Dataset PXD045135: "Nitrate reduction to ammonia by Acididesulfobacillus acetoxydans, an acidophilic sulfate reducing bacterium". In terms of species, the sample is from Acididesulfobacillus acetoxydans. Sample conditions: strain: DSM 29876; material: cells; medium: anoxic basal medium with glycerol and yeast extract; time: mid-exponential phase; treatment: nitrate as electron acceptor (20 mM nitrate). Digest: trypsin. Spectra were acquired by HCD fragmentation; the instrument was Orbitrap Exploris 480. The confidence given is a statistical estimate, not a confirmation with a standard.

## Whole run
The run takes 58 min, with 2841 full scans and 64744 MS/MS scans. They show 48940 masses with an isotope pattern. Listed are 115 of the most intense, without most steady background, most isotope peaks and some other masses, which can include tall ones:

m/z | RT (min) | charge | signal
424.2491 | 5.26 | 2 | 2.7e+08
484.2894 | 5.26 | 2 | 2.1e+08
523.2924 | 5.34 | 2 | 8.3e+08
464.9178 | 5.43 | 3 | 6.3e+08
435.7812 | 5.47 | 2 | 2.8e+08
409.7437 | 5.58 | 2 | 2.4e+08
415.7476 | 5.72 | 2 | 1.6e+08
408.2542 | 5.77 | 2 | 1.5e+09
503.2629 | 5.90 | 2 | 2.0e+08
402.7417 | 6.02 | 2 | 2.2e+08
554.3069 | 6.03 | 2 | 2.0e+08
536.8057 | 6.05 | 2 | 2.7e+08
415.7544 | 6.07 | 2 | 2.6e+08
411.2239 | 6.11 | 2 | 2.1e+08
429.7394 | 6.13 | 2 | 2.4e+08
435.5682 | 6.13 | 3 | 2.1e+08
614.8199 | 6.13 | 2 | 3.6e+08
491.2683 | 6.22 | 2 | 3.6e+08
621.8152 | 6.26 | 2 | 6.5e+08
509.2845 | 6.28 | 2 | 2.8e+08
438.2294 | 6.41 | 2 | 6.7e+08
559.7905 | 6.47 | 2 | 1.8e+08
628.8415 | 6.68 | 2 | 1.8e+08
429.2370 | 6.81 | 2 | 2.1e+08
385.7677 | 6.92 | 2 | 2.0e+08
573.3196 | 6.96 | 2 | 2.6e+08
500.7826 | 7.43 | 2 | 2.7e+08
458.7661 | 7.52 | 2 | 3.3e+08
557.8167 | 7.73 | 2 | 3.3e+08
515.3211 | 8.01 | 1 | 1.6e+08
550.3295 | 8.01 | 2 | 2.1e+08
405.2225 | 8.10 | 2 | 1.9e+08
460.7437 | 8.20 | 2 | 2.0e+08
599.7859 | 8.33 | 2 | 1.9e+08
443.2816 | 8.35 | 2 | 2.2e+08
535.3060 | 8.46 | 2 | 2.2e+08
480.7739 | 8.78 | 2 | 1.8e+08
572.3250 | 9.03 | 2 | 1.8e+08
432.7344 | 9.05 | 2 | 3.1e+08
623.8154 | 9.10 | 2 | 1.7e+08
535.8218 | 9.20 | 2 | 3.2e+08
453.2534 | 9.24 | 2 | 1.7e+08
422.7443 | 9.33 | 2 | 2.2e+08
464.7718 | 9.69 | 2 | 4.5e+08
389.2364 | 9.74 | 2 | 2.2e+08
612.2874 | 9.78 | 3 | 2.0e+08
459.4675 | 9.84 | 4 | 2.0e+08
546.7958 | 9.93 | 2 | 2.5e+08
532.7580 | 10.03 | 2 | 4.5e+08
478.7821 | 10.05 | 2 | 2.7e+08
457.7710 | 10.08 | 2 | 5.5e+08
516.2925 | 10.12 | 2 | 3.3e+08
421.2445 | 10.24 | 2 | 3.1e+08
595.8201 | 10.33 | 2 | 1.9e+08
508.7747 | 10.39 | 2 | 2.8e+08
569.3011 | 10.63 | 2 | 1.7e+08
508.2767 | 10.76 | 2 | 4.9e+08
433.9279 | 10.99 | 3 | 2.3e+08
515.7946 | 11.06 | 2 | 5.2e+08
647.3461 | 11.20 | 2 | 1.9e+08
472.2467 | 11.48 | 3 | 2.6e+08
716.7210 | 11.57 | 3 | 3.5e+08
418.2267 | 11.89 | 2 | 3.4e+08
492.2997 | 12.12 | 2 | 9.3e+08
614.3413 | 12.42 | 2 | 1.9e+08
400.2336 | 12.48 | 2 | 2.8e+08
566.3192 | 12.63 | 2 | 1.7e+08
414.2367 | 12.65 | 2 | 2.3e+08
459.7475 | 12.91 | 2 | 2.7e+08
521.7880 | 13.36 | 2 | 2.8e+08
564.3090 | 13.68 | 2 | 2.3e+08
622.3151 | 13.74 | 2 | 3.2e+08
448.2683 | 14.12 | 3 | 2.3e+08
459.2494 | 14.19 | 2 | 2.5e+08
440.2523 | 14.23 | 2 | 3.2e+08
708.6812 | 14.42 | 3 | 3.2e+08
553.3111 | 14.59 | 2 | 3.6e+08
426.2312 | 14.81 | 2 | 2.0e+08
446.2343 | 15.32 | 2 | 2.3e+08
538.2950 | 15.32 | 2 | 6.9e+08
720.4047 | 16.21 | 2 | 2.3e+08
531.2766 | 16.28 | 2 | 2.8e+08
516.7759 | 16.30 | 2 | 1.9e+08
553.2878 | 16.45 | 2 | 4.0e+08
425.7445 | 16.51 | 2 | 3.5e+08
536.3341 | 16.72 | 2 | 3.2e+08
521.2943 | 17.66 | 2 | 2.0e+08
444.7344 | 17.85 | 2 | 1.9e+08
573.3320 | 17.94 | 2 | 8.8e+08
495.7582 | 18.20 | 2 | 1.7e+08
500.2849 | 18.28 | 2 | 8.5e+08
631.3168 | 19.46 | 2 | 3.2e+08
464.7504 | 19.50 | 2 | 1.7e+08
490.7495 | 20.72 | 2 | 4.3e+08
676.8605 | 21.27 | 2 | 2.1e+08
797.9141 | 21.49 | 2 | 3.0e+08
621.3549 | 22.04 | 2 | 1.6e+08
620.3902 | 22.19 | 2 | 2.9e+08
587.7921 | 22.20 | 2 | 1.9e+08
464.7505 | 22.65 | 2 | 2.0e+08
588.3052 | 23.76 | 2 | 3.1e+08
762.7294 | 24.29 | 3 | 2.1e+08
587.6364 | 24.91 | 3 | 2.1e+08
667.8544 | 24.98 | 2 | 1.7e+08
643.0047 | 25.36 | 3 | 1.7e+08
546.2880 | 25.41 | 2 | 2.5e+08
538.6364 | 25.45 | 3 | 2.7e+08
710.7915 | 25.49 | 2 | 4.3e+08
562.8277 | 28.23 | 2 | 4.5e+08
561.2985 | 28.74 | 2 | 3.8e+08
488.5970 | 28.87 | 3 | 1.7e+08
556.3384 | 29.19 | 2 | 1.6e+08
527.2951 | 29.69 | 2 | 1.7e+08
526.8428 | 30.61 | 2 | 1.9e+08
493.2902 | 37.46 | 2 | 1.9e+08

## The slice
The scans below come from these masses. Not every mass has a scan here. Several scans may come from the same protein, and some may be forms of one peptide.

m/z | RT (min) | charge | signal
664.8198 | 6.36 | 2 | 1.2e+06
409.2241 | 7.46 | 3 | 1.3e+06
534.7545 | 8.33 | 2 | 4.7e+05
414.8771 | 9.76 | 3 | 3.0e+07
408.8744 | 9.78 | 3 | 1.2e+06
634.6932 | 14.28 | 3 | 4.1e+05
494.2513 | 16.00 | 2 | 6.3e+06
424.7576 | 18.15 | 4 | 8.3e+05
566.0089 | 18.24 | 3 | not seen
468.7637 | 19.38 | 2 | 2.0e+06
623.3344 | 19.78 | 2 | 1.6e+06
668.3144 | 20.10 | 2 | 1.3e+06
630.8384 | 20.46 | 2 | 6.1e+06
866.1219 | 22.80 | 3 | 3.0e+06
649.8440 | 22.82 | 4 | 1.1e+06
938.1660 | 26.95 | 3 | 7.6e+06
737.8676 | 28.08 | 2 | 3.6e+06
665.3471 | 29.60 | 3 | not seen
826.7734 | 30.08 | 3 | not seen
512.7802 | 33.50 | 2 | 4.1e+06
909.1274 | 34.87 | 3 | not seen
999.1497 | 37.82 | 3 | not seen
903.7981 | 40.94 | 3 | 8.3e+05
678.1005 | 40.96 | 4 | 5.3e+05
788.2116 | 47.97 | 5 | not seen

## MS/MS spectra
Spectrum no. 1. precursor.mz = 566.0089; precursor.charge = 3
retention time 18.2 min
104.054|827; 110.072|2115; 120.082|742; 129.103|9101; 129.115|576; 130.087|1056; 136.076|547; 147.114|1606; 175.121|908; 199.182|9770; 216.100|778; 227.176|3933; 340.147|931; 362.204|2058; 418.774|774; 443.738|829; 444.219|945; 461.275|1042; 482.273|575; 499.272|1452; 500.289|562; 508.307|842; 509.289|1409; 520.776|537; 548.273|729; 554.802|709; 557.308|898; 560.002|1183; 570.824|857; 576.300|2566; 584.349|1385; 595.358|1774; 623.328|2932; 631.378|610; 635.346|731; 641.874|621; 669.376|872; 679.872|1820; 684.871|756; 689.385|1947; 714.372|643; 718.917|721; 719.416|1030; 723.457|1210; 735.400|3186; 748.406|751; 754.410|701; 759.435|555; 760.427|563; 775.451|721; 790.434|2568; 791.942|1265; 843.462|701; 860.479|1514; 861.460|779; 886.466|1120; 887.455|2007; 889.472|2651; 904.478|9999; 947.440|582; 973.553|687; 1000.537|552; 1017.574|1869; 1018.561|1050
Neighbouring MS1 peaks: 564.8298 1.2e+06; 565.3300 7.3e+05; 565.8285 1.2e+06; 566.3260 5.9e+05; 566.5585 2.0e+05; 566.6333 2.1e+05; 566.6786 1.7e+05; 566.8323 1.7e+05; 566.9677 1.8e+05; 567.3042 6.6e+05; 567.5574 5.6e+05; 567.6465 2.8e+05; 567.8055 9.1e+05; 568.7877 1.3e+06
Match: RPEVLKIDEEKVLK [90%]
Ions assigned: 147.114 y1; 860.479 y7; 973.553 y8; 482.273 b4; 595.358 b5; 723.457 b6; 418.774 b7²⁺; 669.376 b11²⁺; 718.917 b12²⁺; 775.451 b13²⁺; 129.103 y1-H2O; 130.087 y1-NH3; 843.462 y7-NH3; 129.115 a1; 560.002 precursor-H2O³⁺; 719.416 b12²⁺ isotope

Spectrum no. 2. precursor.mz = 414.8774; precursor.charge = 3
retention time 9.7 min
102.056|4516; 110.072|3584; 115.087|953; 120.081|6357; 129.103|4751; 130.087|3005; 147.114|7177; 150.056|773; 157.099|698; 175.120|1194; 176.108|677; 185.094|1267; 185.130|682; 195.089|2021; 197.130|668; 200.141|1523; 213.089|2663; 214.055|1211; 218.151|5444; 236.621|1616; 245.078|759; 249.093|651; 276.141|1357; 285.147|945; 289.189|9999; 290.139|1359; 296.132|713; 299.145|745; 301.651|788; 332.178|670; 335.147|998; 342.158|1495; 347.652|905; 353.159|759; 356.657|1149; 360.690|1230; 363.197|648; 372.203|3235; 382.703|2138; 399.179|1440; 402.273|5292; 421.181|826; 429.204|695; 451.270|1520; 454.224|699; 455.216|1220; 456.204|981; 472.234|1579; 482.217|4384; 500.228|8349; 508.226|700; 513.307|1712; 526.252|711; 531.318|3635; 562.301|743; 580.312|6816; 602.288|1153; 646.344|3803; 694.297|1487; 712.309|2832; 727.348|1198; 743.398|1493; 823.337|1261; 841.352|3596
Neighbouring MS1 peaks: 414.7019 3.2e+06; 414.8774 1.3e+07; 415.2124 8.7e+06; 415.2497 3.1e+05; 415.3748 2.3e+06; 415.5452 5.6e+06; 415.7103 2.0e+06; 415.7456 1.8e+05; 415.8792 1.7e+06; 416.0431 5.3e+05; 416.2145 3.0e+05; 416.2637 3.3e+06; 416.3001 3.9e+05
Match: FGHGTPDEIAAK [99%]
Ions assigned: 147.114 y1; 218.151 y2; 289.189 y3; 402.273 y4; 531.318 y5; 646.344 y6; 743.398 y7; 372.203 y7²⁺; 342.158 b3; 399.179 b4; 500.228 b5; 299.145 b6²⁺; 712.309 b7; 356.657 b7²⁺; 841.352 b8; 421.181 b8²⁺; 129.103 y1-H2O; 130.087 y1-NH3; 200.141 y2-H2O; 513.307 y5-H2O; 363.197 y7-H2O²⁺; 482.217 b5-H2O; 290.139 b6-H2O²⁺; 694.297 b7-H2O; 347.652 b7-H2O²⁺; 823.337 b8-H2O; 472.234 a5; 185.094 int PD-CO; 185.130 int IA; 195.089 int GH; 213.089 int PD; 245.078 int DE; 353.159 int GHGT; 429.204 int DEIA; 455.216 int PDEI; 526.252 int PDEIA; 102.056 Imm-E; 110.072 Imm-H; 120.081 Imm-F

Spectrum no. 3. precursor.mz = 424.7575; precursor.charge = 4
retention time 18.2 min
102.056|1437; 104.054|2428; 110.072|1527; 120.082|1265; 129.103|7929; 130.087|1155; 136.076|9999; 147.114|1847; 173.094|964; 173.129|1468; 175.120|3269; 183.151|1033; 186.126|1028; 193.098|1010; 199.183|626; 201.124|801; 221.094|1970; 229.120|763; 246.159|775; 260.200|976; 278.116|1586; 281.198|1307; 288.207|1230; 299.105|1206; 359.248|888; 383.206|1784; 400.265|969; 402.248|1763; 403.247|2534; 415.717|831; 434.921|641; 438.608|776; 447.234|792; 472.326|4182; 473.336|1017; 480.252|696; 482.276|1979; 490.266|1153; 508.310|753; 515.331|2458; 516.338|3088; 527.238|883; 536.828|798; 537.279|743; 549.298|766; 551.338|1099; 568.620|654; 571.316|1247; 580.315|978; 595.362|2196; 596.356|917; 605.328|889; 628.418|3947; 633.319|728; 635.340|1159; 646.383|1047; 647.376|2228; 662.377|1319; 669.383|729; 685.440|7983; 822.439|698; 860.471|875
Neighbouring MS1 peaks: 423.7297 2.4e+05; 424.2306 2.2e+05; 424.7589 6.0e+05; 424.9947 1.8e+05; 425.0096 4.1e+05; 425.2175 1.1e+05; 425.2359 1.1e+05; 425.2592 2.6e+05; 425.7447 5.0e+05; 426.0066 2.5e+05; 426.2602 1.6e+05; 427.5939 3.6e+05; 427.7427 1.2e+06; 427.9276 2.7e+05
The same neutral mass as scan 1, at another charge and at about the same time. The peaks in common include scan 1's b4, b5, b11²⁺, y1 and y7.
Match: RPEVLKIDEEKVLK [90%]
Ions assigned: 147.114 y1; 260.200 y2; 860.471 y7; 551.338 y9²⁺; 438.608 y11³⁺; 383.206 b3; 482.276 b4; 595.362 b5; 605.328 b10²⁺; 669.383 b11²⁺; 129.103 y1-H2O; 130.087 y1-NH3; 102.056 Imm-E

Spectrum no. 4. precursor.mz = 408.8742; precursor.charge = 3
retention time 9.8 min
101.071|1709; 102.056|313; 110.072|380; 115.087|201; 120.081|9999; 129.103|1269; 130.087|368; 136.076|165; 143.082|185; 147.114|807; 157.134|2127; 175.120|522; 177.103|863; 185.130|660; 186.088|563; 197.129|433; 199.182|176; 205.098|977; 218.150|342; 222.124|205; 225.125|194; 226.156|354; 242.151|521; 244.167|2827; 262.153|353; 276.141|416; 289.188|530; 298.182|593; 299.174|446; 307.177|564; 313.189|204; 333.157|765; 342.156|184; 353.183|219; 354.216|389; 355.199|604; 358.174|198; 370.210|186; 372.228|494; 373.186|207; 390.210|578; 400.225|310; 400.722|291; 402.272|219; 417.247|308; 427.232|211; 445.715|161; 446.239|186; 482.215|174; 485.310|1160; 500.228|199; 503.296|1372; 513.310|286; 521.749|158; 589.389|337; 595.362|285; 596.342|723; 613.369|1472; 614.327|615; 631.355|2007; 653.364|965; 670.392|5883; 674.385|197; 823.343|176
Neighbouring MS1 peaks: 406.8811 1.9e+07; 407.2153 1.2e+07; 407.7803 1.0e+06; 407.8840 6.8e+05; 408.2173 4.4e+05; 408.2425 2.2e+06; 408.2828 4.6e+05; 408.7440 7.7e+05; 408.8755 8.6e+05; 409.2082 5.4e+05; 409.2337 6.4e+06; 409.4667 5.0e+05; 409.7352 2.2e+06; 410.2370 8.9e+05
Match: FGHGTPDE(-h2o)IAAK [45%]; FGHGTPD(-h2o)EIAAK [25%]; anything else [30%]
Too few site-determining ions to place the modification firmly.
Ions assigned for the first candidate: 147.114 y1; 218.150 y2; 289.188 y3; 402.272 y4; 513.310 y5; 205.098 b2; 342.156 b3; 500.228 b5; 823.343 b8; 129.103 y1-H2O; 130.087 y1-NH3; 482.215 b5-H2O; 177.103 a2; 110.072 Imm-H; 120.081 Imm-F

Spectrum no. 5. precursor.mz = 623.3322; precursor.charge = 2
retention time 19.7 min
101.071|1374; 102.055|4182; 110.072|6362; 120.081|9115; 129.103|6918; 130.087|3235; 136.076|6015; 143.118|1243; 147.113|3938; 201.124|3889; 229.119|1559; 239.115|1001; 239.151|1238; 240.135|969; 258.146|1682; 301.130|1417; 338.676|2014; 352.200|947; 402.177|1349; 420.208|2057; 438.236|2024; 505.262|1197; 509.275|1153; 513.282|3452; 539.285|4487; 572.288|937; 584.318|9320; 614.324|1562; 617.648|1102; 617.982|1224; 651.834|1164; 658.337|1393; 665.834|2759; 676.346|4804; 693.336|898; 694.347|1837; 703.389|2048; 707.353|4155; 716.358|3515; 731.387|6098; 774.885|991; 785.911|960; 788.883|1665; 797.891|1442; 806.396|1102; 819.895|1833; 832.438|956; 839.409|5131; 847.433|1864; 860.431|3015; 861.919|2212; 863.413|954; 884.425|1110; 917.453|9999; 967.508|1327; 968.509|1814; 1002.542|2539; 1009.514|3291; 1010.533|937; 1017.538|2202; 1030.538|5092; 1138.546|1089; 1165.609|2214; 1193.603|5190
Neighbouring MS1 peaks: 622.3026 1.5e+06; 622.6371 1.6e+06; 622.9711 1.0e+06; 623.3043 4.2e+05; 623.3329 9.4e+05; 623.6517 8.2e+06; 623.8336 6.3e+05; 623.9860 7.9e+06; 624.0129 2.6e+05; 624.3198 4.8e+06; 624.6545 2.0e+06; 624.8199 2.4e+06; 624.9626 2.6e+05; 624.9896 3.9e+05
Match: EVGIEFHSLSK [90%]
Ions assigned: 147.113 y1; 847.433 y7; 1017.538 y9; 509.275 y9²⁺; 229.119 b2; 129.103 y1-H2O; 130.087 y1-NH3; 102.055 a1; 201.124 a2; 258.146 a3; 614.324 precursor-H2O²⁺; 110.072 Imm-H; 120.081 Imm-F
Probably co-isolated: VRQEAFEGLYHTYQK [z=3] - 438.236 y3; 513.282 b4; 539.285 y4; 584.318 b5; 676.346 y5; 731.387 b6; 839.409 y6; 860.431 b7; 917.453 b8; 1009.514 y8; 1030.538 b9; 1193.603 b10

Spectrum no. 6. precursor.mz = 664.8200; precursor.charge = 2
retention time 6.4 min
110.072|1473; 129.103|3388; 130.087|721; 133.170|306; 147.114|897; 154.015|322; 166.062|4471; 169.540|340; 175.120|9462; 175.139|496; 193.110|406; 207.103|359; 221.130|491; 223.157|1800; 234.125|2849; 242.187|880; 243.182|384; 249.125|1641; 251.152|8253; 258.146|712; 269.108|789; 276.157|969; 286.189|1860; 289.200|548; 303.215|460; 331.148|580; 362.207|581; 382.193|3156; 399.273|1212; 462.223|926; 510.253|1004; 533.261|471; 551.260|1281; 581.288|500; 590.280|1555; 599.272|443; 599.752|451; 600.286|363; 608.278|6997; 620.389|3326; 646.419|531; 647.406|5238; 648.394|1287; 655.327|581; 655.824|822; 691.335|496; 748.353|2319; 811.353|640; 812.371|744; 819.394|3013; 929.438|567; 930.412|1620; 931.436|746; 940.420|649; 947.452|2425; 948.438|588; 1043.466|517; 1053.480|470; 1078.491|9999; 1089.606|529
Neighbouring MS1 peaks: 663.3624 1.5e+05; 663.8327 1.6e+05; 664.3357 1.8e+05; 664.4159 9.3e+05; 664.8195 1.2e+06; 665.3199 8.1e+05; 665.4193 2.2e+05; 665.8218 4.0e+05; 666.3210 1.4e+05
Match: IHMQAGTGAGEEK [99%]
Ions assigned: 147.114 y1; 276.157 y2; 462.223 y4; 533.261 y5; 590.280 y6; 691.335 y7; 748.353 y8; 819.394 y9; 947.452 y10; 1078.491 y11; 608.278 y12²⁺; 251.152 b2; 382.193 b3; 510.253 b4; 581.288 b5; 1053.480 b11; 129.103 y1-H2O; 130.087 y1-NH3; 258.146 y2-H2O; 929.438 y10-H2O; 599.272 y12-H2O²⁺; 223.157 a2; 269.108 int HM; 331.148 int MQA; 110.072 Imm-H

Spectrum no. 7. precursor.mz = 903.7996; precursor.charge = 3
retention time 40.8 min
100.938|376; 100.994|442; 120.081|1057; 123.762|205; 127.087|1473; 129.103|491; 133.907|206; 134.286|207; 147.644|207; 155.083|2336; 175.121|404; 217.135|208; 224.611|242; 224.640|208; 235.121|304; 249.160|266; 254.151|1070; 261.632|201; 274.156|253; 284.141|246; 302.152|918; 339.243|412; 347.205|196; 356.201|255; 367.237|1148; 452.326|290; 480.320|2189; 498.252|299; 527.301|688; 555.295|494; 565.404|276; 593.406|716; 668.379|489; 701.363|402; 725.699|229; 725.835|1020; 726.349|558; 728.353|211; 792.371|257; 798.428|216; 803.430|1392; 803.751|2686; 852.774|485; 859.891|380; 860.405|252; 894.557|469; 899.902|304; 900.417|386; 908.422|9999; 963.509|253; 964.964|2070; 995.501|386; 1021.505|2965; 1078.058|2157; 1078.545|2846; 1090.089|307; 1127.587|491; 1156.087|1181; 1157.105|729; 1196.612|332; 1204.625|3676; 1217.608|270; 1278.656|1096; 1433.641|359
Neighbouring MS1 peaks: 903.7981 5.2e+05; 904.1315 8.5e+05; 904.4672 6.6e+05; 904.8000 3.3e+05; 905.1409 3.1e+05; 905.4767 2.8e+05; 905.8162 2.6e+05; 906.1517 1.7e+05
Match: GPFPGVILIPHMPGWDEFSRETAR [99%]
Ions assigned: 175.121 y1; 347.205 y3; 995.501 y8; 498.252 y8²⁺; 725.835 y12²⁺; 859.891 y14²⁺; 908.422 y15²⁺; 964.964 y16²⁺; 1021.505 y17²⁺; 1078.058 y18²⁺; 1127.587 y19²⁺; 1156.087 y20²⁺; 1204.625 y21²⁺; 155.083 b2; 302.152 b3; 555.295 b6; 668.379 b7; 894.557 b9; 701.363 y6-H2O; 1433.641 y12-NH3; 899.902 y15-NH3²⁺; 284.141 b3-H2O; 127.087 a2; 274.156 a3; 527.301 a6; 235.121 int PH; 254.151 int PGV; 367.237 int PGVI; 480.320 int PGVIL; 593.406 int PGVILI; 120.081 Imm-F

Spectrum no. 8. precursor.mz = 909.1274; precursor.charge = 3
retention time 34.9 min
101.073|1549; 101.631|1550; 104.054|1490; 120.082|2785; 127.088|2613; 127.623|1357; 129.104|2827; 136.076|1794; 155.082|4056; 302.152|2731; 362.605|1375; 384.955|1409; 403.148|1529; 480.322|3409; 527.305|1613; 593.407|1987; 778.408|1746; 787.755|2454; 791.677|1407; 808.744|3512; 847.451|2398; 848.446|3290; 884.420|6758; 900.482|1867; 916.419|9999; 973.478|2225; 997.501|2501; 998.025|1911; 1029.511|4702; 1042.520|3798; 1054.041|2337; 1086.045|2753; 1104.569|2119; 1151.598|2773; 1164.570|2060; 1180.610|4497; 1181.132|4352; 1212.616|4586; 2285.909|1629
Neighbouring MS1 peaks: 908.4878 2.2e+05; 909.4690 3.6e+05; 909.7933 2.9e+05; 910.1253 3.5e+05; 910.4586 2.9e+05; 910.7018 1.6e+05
Against scan 7, this peptide measures about 15.98 Da heavier. Recurring here: that scan's b2 and b3. Moved by the same mass, divided by the ion's charge: that scan's y15²⁺ to 916.419, y17²⁺ to 1029.511, y18²⁺ to 1086.045, y21²⁺ to 1212.616.
Match: GPFPGVILIPHM(ox)PGWDEFSRETAR [60%]; anything else [40%]
Ions assigned: 916.419 y15²⁺; 1029.511 y17²⁺; 1086.045 y18²⁺; 1212.616 y21²⁺; 808.744 y21³⁺; 155.082 b2; 302.152 b3; 848.446 y7-H2O; 884.420 y15-CH4SO²⁺; 997.501 y17-CH4SO²⁺; 1054.041 y18-CH4SO²⁺; 127.088 a2; 480.322 int PGVIL; 593.407 int PGVILI; 104.054 Imm-M; 120.082 Imm-F

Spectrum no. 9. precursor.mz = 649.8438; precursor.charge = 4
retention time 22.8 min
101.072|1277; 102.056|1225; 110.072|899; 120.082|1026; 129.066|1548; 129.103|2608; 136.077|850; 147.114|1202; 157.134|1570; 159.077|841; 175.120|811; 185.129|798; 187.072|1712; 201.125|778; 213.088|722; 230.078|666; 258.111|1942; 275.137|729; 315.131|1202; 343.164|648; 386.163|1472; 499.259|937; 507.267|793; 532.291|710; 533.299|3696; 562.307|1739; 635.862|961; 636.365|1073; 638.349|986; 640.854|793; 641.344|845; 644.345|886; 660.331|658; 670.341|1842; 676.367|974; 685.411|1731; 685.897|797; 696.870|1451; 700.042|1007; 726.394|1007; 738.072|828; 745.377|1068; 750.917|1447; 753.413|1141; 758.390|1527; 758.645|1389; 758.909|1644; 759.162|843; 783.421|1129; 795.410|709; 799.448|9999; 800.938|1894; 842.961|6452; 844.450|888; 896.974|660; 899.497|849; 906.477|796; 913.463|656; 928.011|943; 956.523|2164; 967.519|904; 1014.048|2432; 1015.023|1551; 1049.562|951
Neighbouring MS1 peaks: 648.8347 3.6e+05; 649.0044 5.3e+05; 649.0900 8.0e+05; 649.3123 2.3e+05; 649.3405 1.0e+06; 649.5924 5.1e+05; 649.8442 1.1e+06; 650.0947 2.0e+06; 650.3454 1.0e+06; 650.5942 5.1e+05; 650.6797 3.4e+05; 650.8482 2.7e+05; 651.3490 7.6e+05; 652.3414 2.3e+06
Match: AGEQLADGGLSPMVGRDEKGPTAVLK [99%]
Ions assigned: 147.114 y1; 635.862 y12²⁺; 750.917 y14²⁺; 799.448 y15²⁺; 533.299 y15³⁺; 842.961 y16²⁺; 562.307 y16³⁺; 899.497 y17²⁺; 928.011 y18²⁺; 956.523 y19²⁺; 1014.048 y20²⁺; 676.367 y20³⁺; 1049.562 y21²⁺; 700.042 y21³⁺; 129.066 b2; 258.111 b3; 386.163 b4; 499.259 b5; 129.103 y1-H2O; 101.072 a2; 157.134 int LA-CO; 159.077 int GE-CO; 185.129 int LA; 187.072 int GE; 201.125 int LS; 230.078 int DGG; 315.131 int GEQ; 343.164 int DGGL; 102.056 Imm-E; 636.365 y12²⁺ isotope

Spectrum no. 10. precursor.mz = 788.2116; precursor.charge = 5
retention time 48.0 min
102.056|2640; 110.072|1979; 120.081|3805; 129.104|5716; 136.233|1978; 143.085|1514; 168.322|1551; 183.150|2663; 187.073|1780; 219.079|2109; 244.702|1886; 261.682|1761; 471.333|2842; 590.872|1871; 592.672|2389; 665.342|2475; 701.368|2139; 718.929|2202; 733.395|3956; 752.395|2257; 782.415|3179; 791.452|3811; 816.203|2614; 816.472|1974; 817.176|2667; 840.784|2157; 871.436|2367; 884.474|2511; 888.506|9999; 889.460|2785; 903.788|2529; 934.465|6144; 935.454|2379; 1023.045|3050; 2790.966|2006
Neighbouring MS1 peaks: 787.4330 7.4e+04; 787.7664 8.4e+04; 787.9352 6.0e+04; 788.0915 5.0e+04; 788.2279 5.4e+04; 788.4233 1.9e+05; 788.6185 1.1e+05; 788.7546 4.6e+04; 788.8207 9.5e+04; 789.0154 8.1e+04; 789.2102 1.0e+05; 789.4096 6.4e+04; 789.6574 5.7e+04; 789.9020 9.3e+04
Match: unknown

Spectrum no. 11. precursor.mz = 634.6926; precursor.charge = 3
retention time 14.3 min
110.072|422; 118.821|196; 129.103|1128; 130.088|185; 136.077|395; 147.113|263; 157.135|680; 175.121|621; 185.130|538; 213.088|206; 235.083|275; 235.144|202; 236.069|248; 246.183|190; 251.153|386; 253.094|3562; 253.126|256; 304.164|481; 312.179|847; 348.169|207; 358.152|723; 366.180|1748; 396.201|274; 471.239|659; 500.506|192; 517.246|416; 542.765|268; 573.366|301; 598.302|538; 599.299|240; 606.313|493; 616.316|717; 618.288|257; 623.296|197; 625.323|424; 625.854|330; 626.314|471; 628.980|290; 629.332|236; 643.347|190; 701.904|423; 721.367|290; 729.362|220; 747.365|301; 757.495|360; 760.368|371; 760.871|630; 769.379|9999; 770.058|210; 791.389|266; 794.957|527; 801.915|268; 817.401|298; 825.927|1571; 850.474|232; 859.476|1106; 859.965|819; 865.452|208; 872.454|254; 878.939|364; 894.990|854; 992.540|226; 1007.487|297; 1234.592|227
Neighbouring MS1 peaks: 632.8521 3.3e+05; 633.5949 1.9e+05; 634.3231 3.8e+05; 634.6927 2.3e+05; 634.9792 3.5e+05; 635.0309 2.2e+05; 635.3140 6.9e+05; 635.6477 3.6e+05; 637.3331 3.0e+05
Match: IAESVSSDKDIAIAQKVK [90%]
Ions assigned: 147.113 y1; 246.183 y2; 573.366 y5; 757.495 y7; 701.904 y13²⁺; 794.957 y15²⁺; 859.476 y16²⁺; 894.990 y17²⁺; 185.130 b2; 129.103 y1-H2O; 130.088 y1-NH3; 850.474 y16-H2O²⁺; 157.135 a2

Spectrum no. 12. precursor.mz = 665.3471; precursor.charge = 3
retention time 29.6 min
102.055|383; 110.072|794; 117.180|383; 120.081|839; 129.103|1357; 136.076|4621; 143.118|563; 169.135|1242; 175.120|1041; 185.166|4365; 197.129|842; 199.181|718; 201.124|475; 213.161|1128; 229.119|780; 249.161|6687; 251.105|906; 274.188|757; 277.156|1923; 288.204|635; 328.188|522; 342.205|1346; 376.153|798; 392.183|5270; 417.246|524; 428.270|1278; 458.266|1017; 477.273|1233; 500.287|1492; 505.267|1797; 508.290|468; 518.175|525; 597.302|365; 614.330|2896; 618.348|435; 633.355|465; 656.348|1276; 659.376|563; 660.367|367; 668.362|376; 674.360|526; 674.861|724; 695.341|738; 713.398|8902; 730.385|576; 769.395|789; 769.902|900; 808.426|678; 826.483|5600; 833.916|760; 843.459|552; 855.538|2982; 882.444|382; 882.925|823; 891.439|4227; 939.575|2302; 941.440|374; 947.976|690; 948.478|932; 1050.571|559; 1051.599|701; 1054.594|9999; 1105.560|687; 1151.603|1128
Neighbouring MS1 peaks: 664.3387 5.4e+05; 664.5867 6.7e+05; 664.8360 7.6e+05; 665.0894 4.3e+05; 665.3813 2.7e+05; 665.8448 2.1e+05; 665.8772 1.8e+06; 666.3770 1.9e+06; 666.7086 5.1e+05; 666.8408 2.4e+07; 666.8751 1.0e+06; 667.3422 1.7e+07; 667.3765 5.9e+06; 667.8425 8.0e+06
Match: VIDESDALTNKLYDEIR [99%]
Ions assigned: 175.120 y1; 288.204 y2; 417.246 y3; 695.341 y5; 808.426 y6; 1050.571 y8; 1151.603 y9; 668.362 y11²⁺; 769.395 y13²⁺; 833.916 y14²⁺; 891.439 y15²⁺; 947.976 y16²⁺; 213.161 b2; 328.188 b3; 882.925 y15-NH3²⁺; 185.166 a2; 102.055 Imm-E; 136.076 Imm-Y; 769.902 y13²⁺ isotope; 948.478 y16²⁺ isotope
Probably co-isolated: YIDLIVNPEVR [z=2] - 274.188 y2; 277.156 b2; 392.183 b3; 500.287 y4; 505.267 b4; 614.330 y5; 618.348 b5; 713.398 y6; 826.483 y7; 1054.594 y9

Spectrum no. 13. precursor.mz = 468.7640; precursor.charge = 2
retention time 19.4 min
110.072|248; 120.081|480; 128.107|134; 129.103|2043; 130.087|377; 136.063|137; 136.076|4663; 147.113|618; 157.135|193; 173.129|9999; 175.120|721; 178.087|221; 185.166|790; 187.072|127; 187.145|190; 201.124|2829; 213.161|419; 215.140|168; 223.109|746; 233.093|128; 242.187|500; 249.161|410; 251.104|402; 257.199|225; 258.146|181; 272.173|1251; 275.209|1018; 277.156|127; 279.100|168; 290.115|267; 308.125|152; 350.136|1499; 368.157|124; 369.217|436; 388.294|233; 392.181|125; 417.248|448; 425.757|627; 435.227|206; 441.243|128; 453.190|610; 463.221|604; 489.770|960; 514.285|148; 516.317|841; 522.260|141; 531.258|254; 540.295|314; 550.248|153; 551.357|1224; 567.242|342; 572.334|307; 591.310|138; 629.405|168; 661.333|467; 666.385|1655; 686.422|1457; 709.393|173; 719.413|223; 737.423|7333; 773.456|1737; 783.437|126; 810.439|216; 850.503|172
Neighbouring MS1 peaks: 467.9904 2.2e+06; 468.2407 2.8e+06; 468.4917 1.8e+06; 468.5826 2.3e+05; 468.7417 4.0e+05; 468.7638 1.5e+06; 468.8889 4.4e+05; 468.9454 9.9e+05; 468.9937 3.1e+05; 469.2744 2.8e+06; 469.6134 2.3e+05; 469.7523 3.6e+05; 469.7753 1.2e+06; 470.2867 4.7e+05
Match: YSGLVLER [99%]
Ions assigned: 175.120 y1; 417.248 y3; 516.317 y4; 629.405 y5; 686.422 y6; 773.456 y7; 251.104 b2; 308.125 b3; 233.093 b2-H2O; 290.115 b3-H2O; 223.109 a2; 258.146 int SGL; 136.076 Imm-Y

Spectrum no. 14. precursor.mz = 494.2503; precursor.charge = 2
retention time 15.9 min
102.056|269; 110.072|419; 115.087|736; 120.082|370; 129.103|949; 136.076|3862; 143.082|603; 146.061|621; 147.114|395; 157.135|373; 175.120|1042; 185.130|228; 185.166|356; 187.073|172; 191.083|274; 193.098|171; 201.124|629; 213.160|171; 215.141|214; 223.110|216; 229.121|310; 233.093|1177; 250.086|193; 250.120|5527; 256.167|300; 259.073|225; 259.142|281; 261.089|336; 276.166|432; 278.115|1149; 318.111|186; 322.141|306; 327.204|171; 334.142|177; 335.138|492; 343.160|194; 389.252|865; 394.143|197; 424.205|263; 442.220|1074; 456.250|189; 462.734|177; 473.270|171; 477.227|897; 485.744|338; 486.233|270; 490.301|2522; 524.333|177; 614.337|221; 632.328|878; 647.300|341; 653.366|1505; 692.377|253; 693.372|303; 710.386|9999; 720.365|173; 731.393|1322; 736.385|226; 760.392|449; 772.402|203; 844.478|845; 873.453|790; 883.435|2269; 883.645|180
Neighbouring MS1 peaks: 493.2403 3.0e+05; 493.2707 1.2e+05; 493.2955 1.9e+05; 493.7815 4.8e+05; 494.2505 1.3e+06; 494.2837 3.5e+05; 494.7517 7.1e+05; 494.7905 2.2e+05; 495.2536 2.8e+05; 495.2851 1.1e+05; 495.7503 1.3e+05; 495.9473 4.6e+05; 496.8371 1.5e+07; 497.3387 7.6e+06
Match: NYGYTLTR [99%]
Ions assigned: 175.120 y1; 276.166 y2; 389.252 y3; 490.301 y4; 653.366 y5; 710.386 y6; 873.453 y7; 278.115 b2; 335.138 b3; 259.142 y2-NH3; 473.270 y4-NH3; 692.377 y6-H2O; 261.089 b2-NH3; 318.111 b3-NH3; 250.120 a2; 215.141 int TL; 322.141 int GYT; 136.076 Imm-Y

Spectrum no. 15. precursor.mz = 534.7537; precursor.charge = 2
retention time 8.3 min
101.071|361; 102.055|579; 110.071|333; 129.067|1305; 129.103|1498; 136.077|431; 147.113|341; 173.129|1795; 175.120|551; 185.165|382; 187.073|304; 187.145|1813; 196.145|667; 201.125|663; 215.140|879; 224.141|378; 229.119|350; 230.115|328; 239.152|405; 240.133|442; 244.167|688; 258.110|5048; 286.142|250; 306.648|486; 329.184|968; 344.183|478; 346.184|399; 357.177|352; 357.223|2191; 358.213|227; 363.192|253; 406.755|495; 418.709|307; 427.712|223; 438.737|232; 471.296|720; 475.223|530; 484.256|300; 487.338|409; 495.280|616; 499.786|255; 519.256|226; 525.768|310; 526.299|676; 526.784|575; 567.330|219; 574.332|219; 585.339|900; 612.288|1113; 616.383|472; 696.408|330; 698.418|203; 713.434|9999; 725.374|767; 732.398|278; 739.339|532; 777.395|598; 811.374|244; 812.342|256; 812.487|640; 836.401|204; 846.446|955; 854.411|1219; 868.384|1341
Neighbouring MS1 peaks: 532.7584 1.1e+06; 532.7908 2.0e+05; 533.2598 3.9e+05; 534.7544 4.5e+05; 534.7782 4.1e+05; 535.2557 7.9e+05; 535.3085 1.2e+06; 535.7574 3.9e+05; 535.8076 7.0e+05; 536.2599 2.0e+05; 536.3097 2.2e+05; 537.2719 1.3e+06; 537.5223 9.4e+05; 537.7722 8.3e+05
Match: TVEGYTNER [90%]
Ions assigned: 175.120 y1; 519.256 y4; 739.339 y6; 868.384 y7; 201.125 b2; 475.223 y8-H2O²⁺; 173.129 a2; 102.055 Imm-E; 136.077 Imm-Y
Probably co-isolated: AGEVPEAIRK [z=2] - 129.067 b2; 147.113 y1; 258.110 b3; 357.177 b4; 487.338 y4; 616.383 y5; 713.434 y6

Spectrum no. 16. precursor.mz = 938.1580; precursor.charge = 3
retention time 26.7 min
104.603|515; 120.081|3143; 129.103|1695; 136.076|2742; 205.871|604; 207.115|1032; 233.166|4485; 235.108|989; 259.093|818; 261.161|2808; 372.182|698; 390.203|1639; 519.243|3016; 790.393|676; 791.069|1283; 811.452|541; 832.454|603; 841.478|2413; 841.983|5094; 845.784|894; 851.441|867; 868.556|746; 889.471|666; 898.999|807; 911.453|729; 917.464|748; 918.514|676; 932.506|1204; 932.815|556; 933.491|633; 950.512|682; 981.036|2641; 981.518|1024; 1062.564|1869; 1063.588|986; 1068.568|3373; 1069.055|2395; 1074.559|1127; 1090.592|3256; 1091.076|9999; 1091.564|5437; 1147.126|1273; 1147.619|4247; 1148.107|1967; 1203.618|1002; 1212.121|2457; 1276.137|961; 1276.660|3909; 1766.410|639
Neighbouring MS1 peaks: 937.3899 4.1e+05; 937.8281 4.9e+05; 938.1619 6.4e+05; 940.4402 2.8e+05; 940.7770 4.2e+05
Match: unknown

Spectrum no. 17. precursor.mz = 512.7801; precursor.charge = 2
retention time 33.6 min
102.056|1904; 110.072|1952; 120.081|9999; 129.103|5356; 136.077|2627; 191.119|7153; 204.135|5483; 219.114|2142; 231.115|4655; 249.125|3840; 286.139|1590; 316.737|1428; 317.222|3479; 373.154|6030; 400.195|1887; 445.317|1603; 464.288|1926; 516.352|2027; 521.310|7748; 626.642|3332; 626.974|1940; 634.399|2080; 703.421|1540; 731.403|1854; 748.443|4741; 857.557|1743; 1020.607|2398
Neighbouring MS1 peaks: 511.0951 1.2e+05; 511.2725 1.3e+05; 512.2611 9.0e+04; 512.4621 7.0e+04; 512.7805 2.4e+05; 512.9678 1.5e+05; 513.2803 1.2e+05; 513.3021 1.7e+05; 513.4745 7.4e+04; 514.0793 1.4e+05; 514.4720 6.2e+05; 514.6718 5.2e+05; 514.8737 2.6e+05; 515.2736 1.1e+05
Match: EFNLGFLGK [99%]
Ions assigned: 204.135 y2; 317.222 y3; 464.288 y4; 521.310 y5; 634.399 y6; 748.443 y7; 129.103 y1-H2O; 731.403 y7-NH3; 373.154 b3-H2O; 102.056 a1; 249.125 a2; 120.081 Imm-F

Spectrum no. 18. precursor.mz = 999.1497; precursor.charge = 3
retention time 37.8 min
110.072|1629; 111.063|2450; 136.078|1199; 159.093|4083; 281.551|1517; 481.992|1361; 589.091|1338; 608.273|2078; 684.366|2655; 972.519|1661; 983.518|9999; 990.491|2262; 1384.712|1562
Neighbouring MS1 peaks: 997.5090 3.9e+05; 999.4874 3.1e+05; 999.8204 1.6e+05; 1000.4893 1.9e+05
Match: EAAQHAPDLEYSWLNTWPTTPSPDLR [60%]; anything else [40%]
Ions assigned: 684.366 y6; 983.518 y9; 1384.712 y12; 608.273 b6; 110.072 Imm-H; 136.078 Imm-Y; 159.093 Imm-W

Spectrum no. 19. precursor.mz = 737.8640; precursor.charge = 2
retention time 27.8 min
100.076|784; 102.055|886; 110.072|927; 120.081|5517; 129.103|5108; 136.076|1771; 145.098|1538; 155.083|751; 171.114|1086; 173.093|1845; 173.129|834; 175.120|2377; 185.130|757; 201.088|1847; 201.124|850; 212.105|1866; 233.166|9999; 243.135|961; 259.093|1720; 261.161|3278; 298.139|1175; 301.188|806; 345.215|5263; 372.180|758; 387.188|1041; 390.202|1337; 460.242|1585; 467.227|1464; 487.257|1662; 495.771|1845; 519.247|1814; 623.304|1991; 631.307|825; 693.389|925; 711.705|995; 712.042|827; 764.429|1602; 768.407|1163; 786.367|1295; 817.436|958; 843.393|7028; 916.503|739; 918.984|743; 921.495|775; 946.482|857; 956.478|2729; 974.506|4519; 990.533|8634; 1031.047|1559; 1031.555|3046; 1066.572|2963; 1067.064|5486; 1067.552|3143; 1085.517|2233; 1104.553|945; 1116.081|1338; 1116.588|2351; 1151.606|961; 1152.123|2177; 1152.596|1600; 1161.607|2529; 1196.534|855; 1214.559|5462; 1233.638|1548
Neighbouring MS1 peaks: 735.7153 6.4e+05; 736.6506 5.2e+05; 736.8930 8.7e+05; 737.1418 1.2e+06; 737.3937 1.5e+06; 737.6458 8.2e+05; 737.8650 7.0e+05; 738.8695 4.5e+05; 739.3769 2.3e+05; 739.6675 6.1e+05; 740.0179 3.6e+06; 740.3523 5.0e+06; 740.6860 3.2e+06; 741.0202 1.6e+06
Match: FIEEIGYYDPTK [99%]
Ions assigned: 345.215 y3; 460.242 y4; 623.304 y5; 786.367 y6; 843.393 y7; 956.478 y8; 1085.517 y9; 1214.559 y10; 261.161 b2; 390.202 b3; 519.247 b4; 129.103 y1-H2O; 233.166 a2; 372.180 int IEE; 102.055 Imm-E; 120.081 Imm-F; 136.076 Imm-Y

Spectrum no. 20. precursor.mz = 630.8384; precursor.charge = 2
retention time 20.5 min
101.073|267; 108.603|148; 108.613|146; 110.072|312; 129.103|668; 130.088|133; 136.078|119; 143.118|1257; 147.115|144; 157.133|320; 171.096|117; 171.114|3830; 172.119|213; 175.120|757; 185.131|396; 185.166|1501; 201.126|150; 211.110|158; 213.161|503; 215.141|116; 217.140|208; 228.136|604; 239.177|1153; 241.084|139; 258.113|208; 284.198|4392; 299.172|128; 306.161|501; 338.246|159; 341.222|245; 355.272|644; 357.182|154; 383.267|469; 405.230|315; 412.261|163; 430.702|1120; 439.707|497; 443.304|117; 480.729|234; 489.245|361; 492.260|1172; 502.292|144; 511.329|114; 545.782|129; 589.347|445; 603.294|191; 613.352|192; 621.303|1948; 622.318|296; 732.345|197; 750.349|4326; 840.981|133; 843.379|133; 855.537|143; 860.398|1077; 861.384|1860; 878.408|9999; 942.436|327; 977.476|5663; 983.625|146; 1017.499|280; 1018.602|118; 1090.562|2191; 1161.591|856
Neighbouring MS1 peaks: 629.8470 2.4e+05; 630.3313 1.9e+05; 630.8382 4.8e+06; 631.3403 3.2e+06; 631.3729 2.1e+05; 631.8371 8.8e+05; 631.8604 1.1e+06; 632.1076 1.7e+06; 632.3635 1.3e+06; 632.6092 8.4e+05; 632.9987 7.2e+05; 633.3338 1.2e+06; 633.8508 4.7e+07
Match: VALVQEESVMR [99%]
Ions assigned: 175.120 y1; 306.161 y2; 405.230 y3; 492.260 y4; 621.303 y5; 750.349 y6; 878.408 y7; 439.707 y7²⁺; 977.476 y8; 489.245 y8²⁺; 1090.562 y9; 545.782 y9²⁺; 1161.591 y10; 171.114 b2; 284.198 b3; 383.267 b4; 511.329 b5; 603.294 y5-H2O; 732.345 y6-H2O; 860.398 y7-H2O; 861.384 y7-NH3; 430.702 y7-H2O²⁺; 480.729 y8-NH3²⁺; 143.118 a2; 355.272 a4; 622.318 precursor-NH3²⁺; 157.133 int AL-CO; 185.131 int AL; 185.166 int LV-CO; 213.161 int LV; 228.136 int VQ; 341.222 int LVQ; 101.073 Imm-Q

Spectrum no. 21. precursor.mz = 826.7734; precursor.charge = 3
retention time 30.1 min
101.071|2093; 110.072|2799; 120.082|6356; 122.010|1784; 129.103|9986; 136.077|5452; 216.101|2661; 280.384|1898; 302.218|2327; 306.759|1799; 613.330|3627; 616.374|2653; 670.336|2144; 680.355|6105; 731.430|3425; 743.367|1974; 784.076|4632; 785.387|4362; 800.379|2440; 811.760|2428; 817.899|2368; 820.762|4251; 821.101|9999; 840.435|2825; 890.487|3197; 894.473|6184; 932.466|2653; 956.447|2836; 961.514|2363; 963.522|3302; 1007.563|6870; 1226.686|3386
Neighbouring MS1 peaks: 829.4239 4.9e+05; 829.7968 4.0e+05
Match: ERVIDESDALTNKLYDEIRAK [60%]; anything else [40%]
Ions assigned: 616.374 y5; 894.473 y7; 1007.563 y8; 613.330 b5; 129.103 y1-H2O; 820.762 precursor-H2O³⁺; 821.101 precursor-NH3³⁺; 136.077 Imm-Y

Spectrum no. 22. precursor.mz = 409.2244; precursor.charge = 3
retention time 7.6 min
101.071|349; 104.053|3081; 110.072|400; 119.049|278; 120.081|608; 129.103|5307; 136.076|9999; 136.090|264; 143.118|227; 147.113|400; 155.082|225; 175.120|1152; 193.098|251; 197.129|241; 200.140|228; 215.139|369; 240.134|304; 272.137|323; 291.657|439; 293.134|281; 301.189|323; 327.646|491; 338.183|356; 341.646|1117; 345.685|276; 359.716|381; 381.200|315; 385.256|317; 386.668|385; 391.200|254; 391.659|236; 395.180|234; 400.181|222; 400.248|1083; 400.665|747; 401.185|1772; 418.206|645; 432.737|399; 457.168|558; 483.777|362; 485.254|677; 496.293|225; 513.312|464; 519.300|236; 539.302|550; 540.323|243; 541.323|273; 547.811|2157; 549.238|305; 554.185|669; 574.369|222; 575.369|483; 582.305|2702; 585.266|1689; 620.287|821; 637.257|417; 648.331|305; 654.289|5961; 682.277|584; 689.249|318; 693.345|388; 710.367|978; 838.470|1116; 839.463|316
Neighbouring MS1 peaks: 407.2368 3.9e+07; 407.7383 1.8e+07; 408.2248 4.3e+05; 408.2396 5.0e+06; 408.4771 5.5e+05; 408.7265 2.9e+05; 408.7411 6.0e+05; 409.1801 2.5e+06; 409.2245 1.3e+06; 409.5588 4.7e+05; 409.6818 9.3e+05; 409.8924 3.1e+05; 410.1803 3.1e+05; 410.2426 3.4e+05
Match: MGAKKQPFYR [99%]
Ions assigned: 175.120 y1; 338.183 y2; 485.254 y3; 582.305 y4; 291.657 y4²⁺; 710.367 y5; 838.470 y6; 483.777 y7²⁺; 519.300 y8²⁺; 547.811 y9²⁺; 693.345 y5-NH3; 539.302 y9-NH3²⁺; 200.140 int AK; 385.256 int KKQ; 101.071 Imm-Q; 104.053 Imm-M; 120.081 Imm-F; 136.076 Imm-Y

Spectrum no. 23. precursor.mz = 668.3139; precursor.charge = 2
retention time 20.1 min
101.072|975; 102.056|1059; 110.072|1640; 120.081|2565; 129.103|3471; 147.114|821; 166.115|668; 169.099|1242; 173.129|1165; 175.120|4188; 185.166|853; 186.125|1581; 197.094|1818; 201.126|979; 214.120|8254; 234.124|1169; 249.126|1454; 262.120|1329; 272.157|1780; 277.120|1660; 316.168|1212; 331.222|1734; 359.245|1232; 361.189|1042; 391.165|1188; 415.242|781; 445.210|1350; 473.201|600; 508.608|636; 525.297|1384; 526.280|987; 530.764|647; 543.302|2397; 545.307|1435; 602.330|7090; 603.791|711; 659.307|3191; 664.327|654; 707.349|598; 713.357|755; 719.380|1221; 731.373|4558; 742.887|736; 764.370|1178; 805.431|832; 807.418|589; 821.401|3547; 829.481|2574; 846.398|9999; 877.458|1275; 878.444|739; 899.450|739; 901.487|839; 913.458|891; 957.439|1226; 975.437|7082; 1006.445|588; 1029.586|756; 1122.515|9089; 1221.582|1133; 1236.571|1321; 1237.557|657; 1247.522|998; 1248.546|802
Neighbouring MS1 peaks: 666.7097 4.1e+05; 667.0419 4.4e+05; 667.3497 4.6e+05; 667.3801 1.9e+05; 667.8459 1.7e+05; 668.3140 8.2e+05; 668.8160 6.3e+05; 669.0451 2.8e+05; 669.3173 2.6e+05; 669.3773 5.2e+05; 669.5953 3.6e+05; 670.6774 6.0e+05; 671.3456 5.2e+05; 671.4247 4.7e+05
Match: VNFEDEGGEALR [99%]
Ions assigned: 175.120 y1; 359.245 y3; 545.307 y5; 602.330 y6; 731.373 y7; 846.398 y8; 975.437 y9; 1122.515 y10; 214.120 b2; 361.189 b3; 713.357 y7-H2O; 957.439 y9-H2O; 197.094 b2-NH3; 473.201 b4-NH3; 186.125 a2; 659.307 precursor-H2O²⁺; 234.124 int NF-CO; 249.126 int FE-CO; 262.120 int NF; 277.120 int FE; 391.165 int NFE; 102.056 Imm-E; 120.081 Imm-F

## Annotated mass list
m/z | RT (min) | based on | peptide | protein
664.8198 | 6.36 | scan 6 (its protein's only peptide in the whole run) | IHMQAGTGAGEEK | Cytochrome C biogenesis protein transmembrane region (A0A8S0WHU2) (rests on one peptide)
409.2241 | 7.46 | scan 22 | MGAKKQPFYR | rpsP
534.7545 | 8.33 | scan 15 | TVEGYTNER | Formate C-acetyltransferase (A0A8S0W6S0)
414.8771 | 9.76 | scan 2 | FGHGTPDEIAAK | Alpha/Beta hydrolase fold (A0A8S0W285)
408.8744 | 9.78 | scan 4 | FGHGTPDE(-h2o)IAAK (only a guess) | Alpha/Beta hydrolase fold (A0A8S0W285), if the peptide is right
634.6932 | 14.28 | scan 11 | IAESVSSDKDIAIAQKVK | GrpB/Dephospho-CoA kinase (A0A8S0VW74)
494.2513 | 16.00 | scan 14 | NYGYTLTR | Aminotransferase (A0A8S0XCI3)
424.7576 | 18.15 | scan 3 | RPEVLKIDEEKVLK | rpsP
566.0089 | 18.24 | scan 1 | RPEVLKIDEEKVLK | rpsP
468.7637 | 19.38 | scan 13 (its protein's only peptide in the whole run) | YSGLVLER | Bacterioferritin (Cytochrome b1) (A0A8S0X3L3) (rests on one peptide)
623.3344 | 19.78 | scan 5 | EVGIEFHSLSK | Aminotransferase (A0A8S0XCI3)
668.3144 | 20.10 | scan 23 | VNFEDEGGEALR | Formate C-acetyltransferase (A0A8S0W6S0)
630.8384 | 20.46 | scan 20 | VALVQEESVMR | Aminotransferase (A0A8S0XCI3)
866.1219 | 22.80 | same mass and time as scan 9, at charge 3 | AGEQLADGGLSPMVGRDEKGPTAVLK | Formate C-acetyltransferase (A0A8S0W6S0)
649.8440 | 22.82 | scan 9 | AGEQLADGGLSPMVGRDEKGPTAVLK | Formate C-acetyltransferase (A0A8S0W6S0)
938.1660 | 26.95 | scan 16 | unassigned | -
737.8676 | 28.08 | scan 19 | FIEEIGYYDPTK | rpsP
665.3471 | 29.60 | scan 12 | VIDESDALTNKLYDEIR | Universal stress protein UspA-like protein (A0A8S0VVN4)
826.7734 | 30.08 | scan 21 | ERVIDESDALTNKLYDEIRAK (uncertain) | Universal stress protein UspA-like protein (A0A8S0VVN4), if the peptide is right
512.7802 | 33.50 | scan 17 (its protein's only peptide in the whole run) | EFNLGFLGK | Branched-chain amino acid transport system / permease component (A0A8S0WL35) (rests on one peptide)
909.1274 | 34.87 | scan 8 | GPFPGVILIPHM(ox)PGWDEFSRETAR (uncertain) | Alpha/Beta hydrolase fold (A0A8S0W285), if the peptide is right
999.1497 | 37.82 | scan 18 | EAAQHAPDLEYSWLNTWPTTPSPDLR (uncertain) | Universal stress protein UspA-like protein (A0A8S0VVN4), if the peptide is right
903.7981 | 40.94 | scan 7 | GPFPGVILIPHMPGWDEFSRETAR | Alpha/Beta hydrolase fold (A0A8S0W285)
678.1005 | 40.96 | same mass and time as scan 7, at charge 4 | GPFPGVILIPHMPGWDEFSRETAR | Alpha/Beta hydrolase fold (A0A8S0W285)
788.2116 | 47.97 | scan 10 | unassigned | -

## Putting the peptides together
- Scans 1, 3, 19 and 22: 3 peptides of Small ribosomal subunit protein bS16 (rpsP, A0A8S0Y430). These scans cover residues 10-19 and 33-58 of its 87 residues.
- Scans 2 and 7: 2 peptides of Alpha/Beta hydrolase fold (DEACI_1081, A0A8S0W285). These scans cover residues 39-62 and 80-91 of its 259 residues. Scans 4 and 8 may belong here too.
- Scans 5, 14 and 20: 3 peptides of Aminotransferase (DEACI_0361, A0A8S0XCI3). These scans cover residues 60-67, 227-237 and 367-377 of its 391 residues.
- Scans 9, 15 and 23: 3 peptides of Formate C-acetyltransferase (DEACI_0759, A0A8S0W6S0). These scans cover residues 558-569, 600-608 and 638-663 of its 765 residues.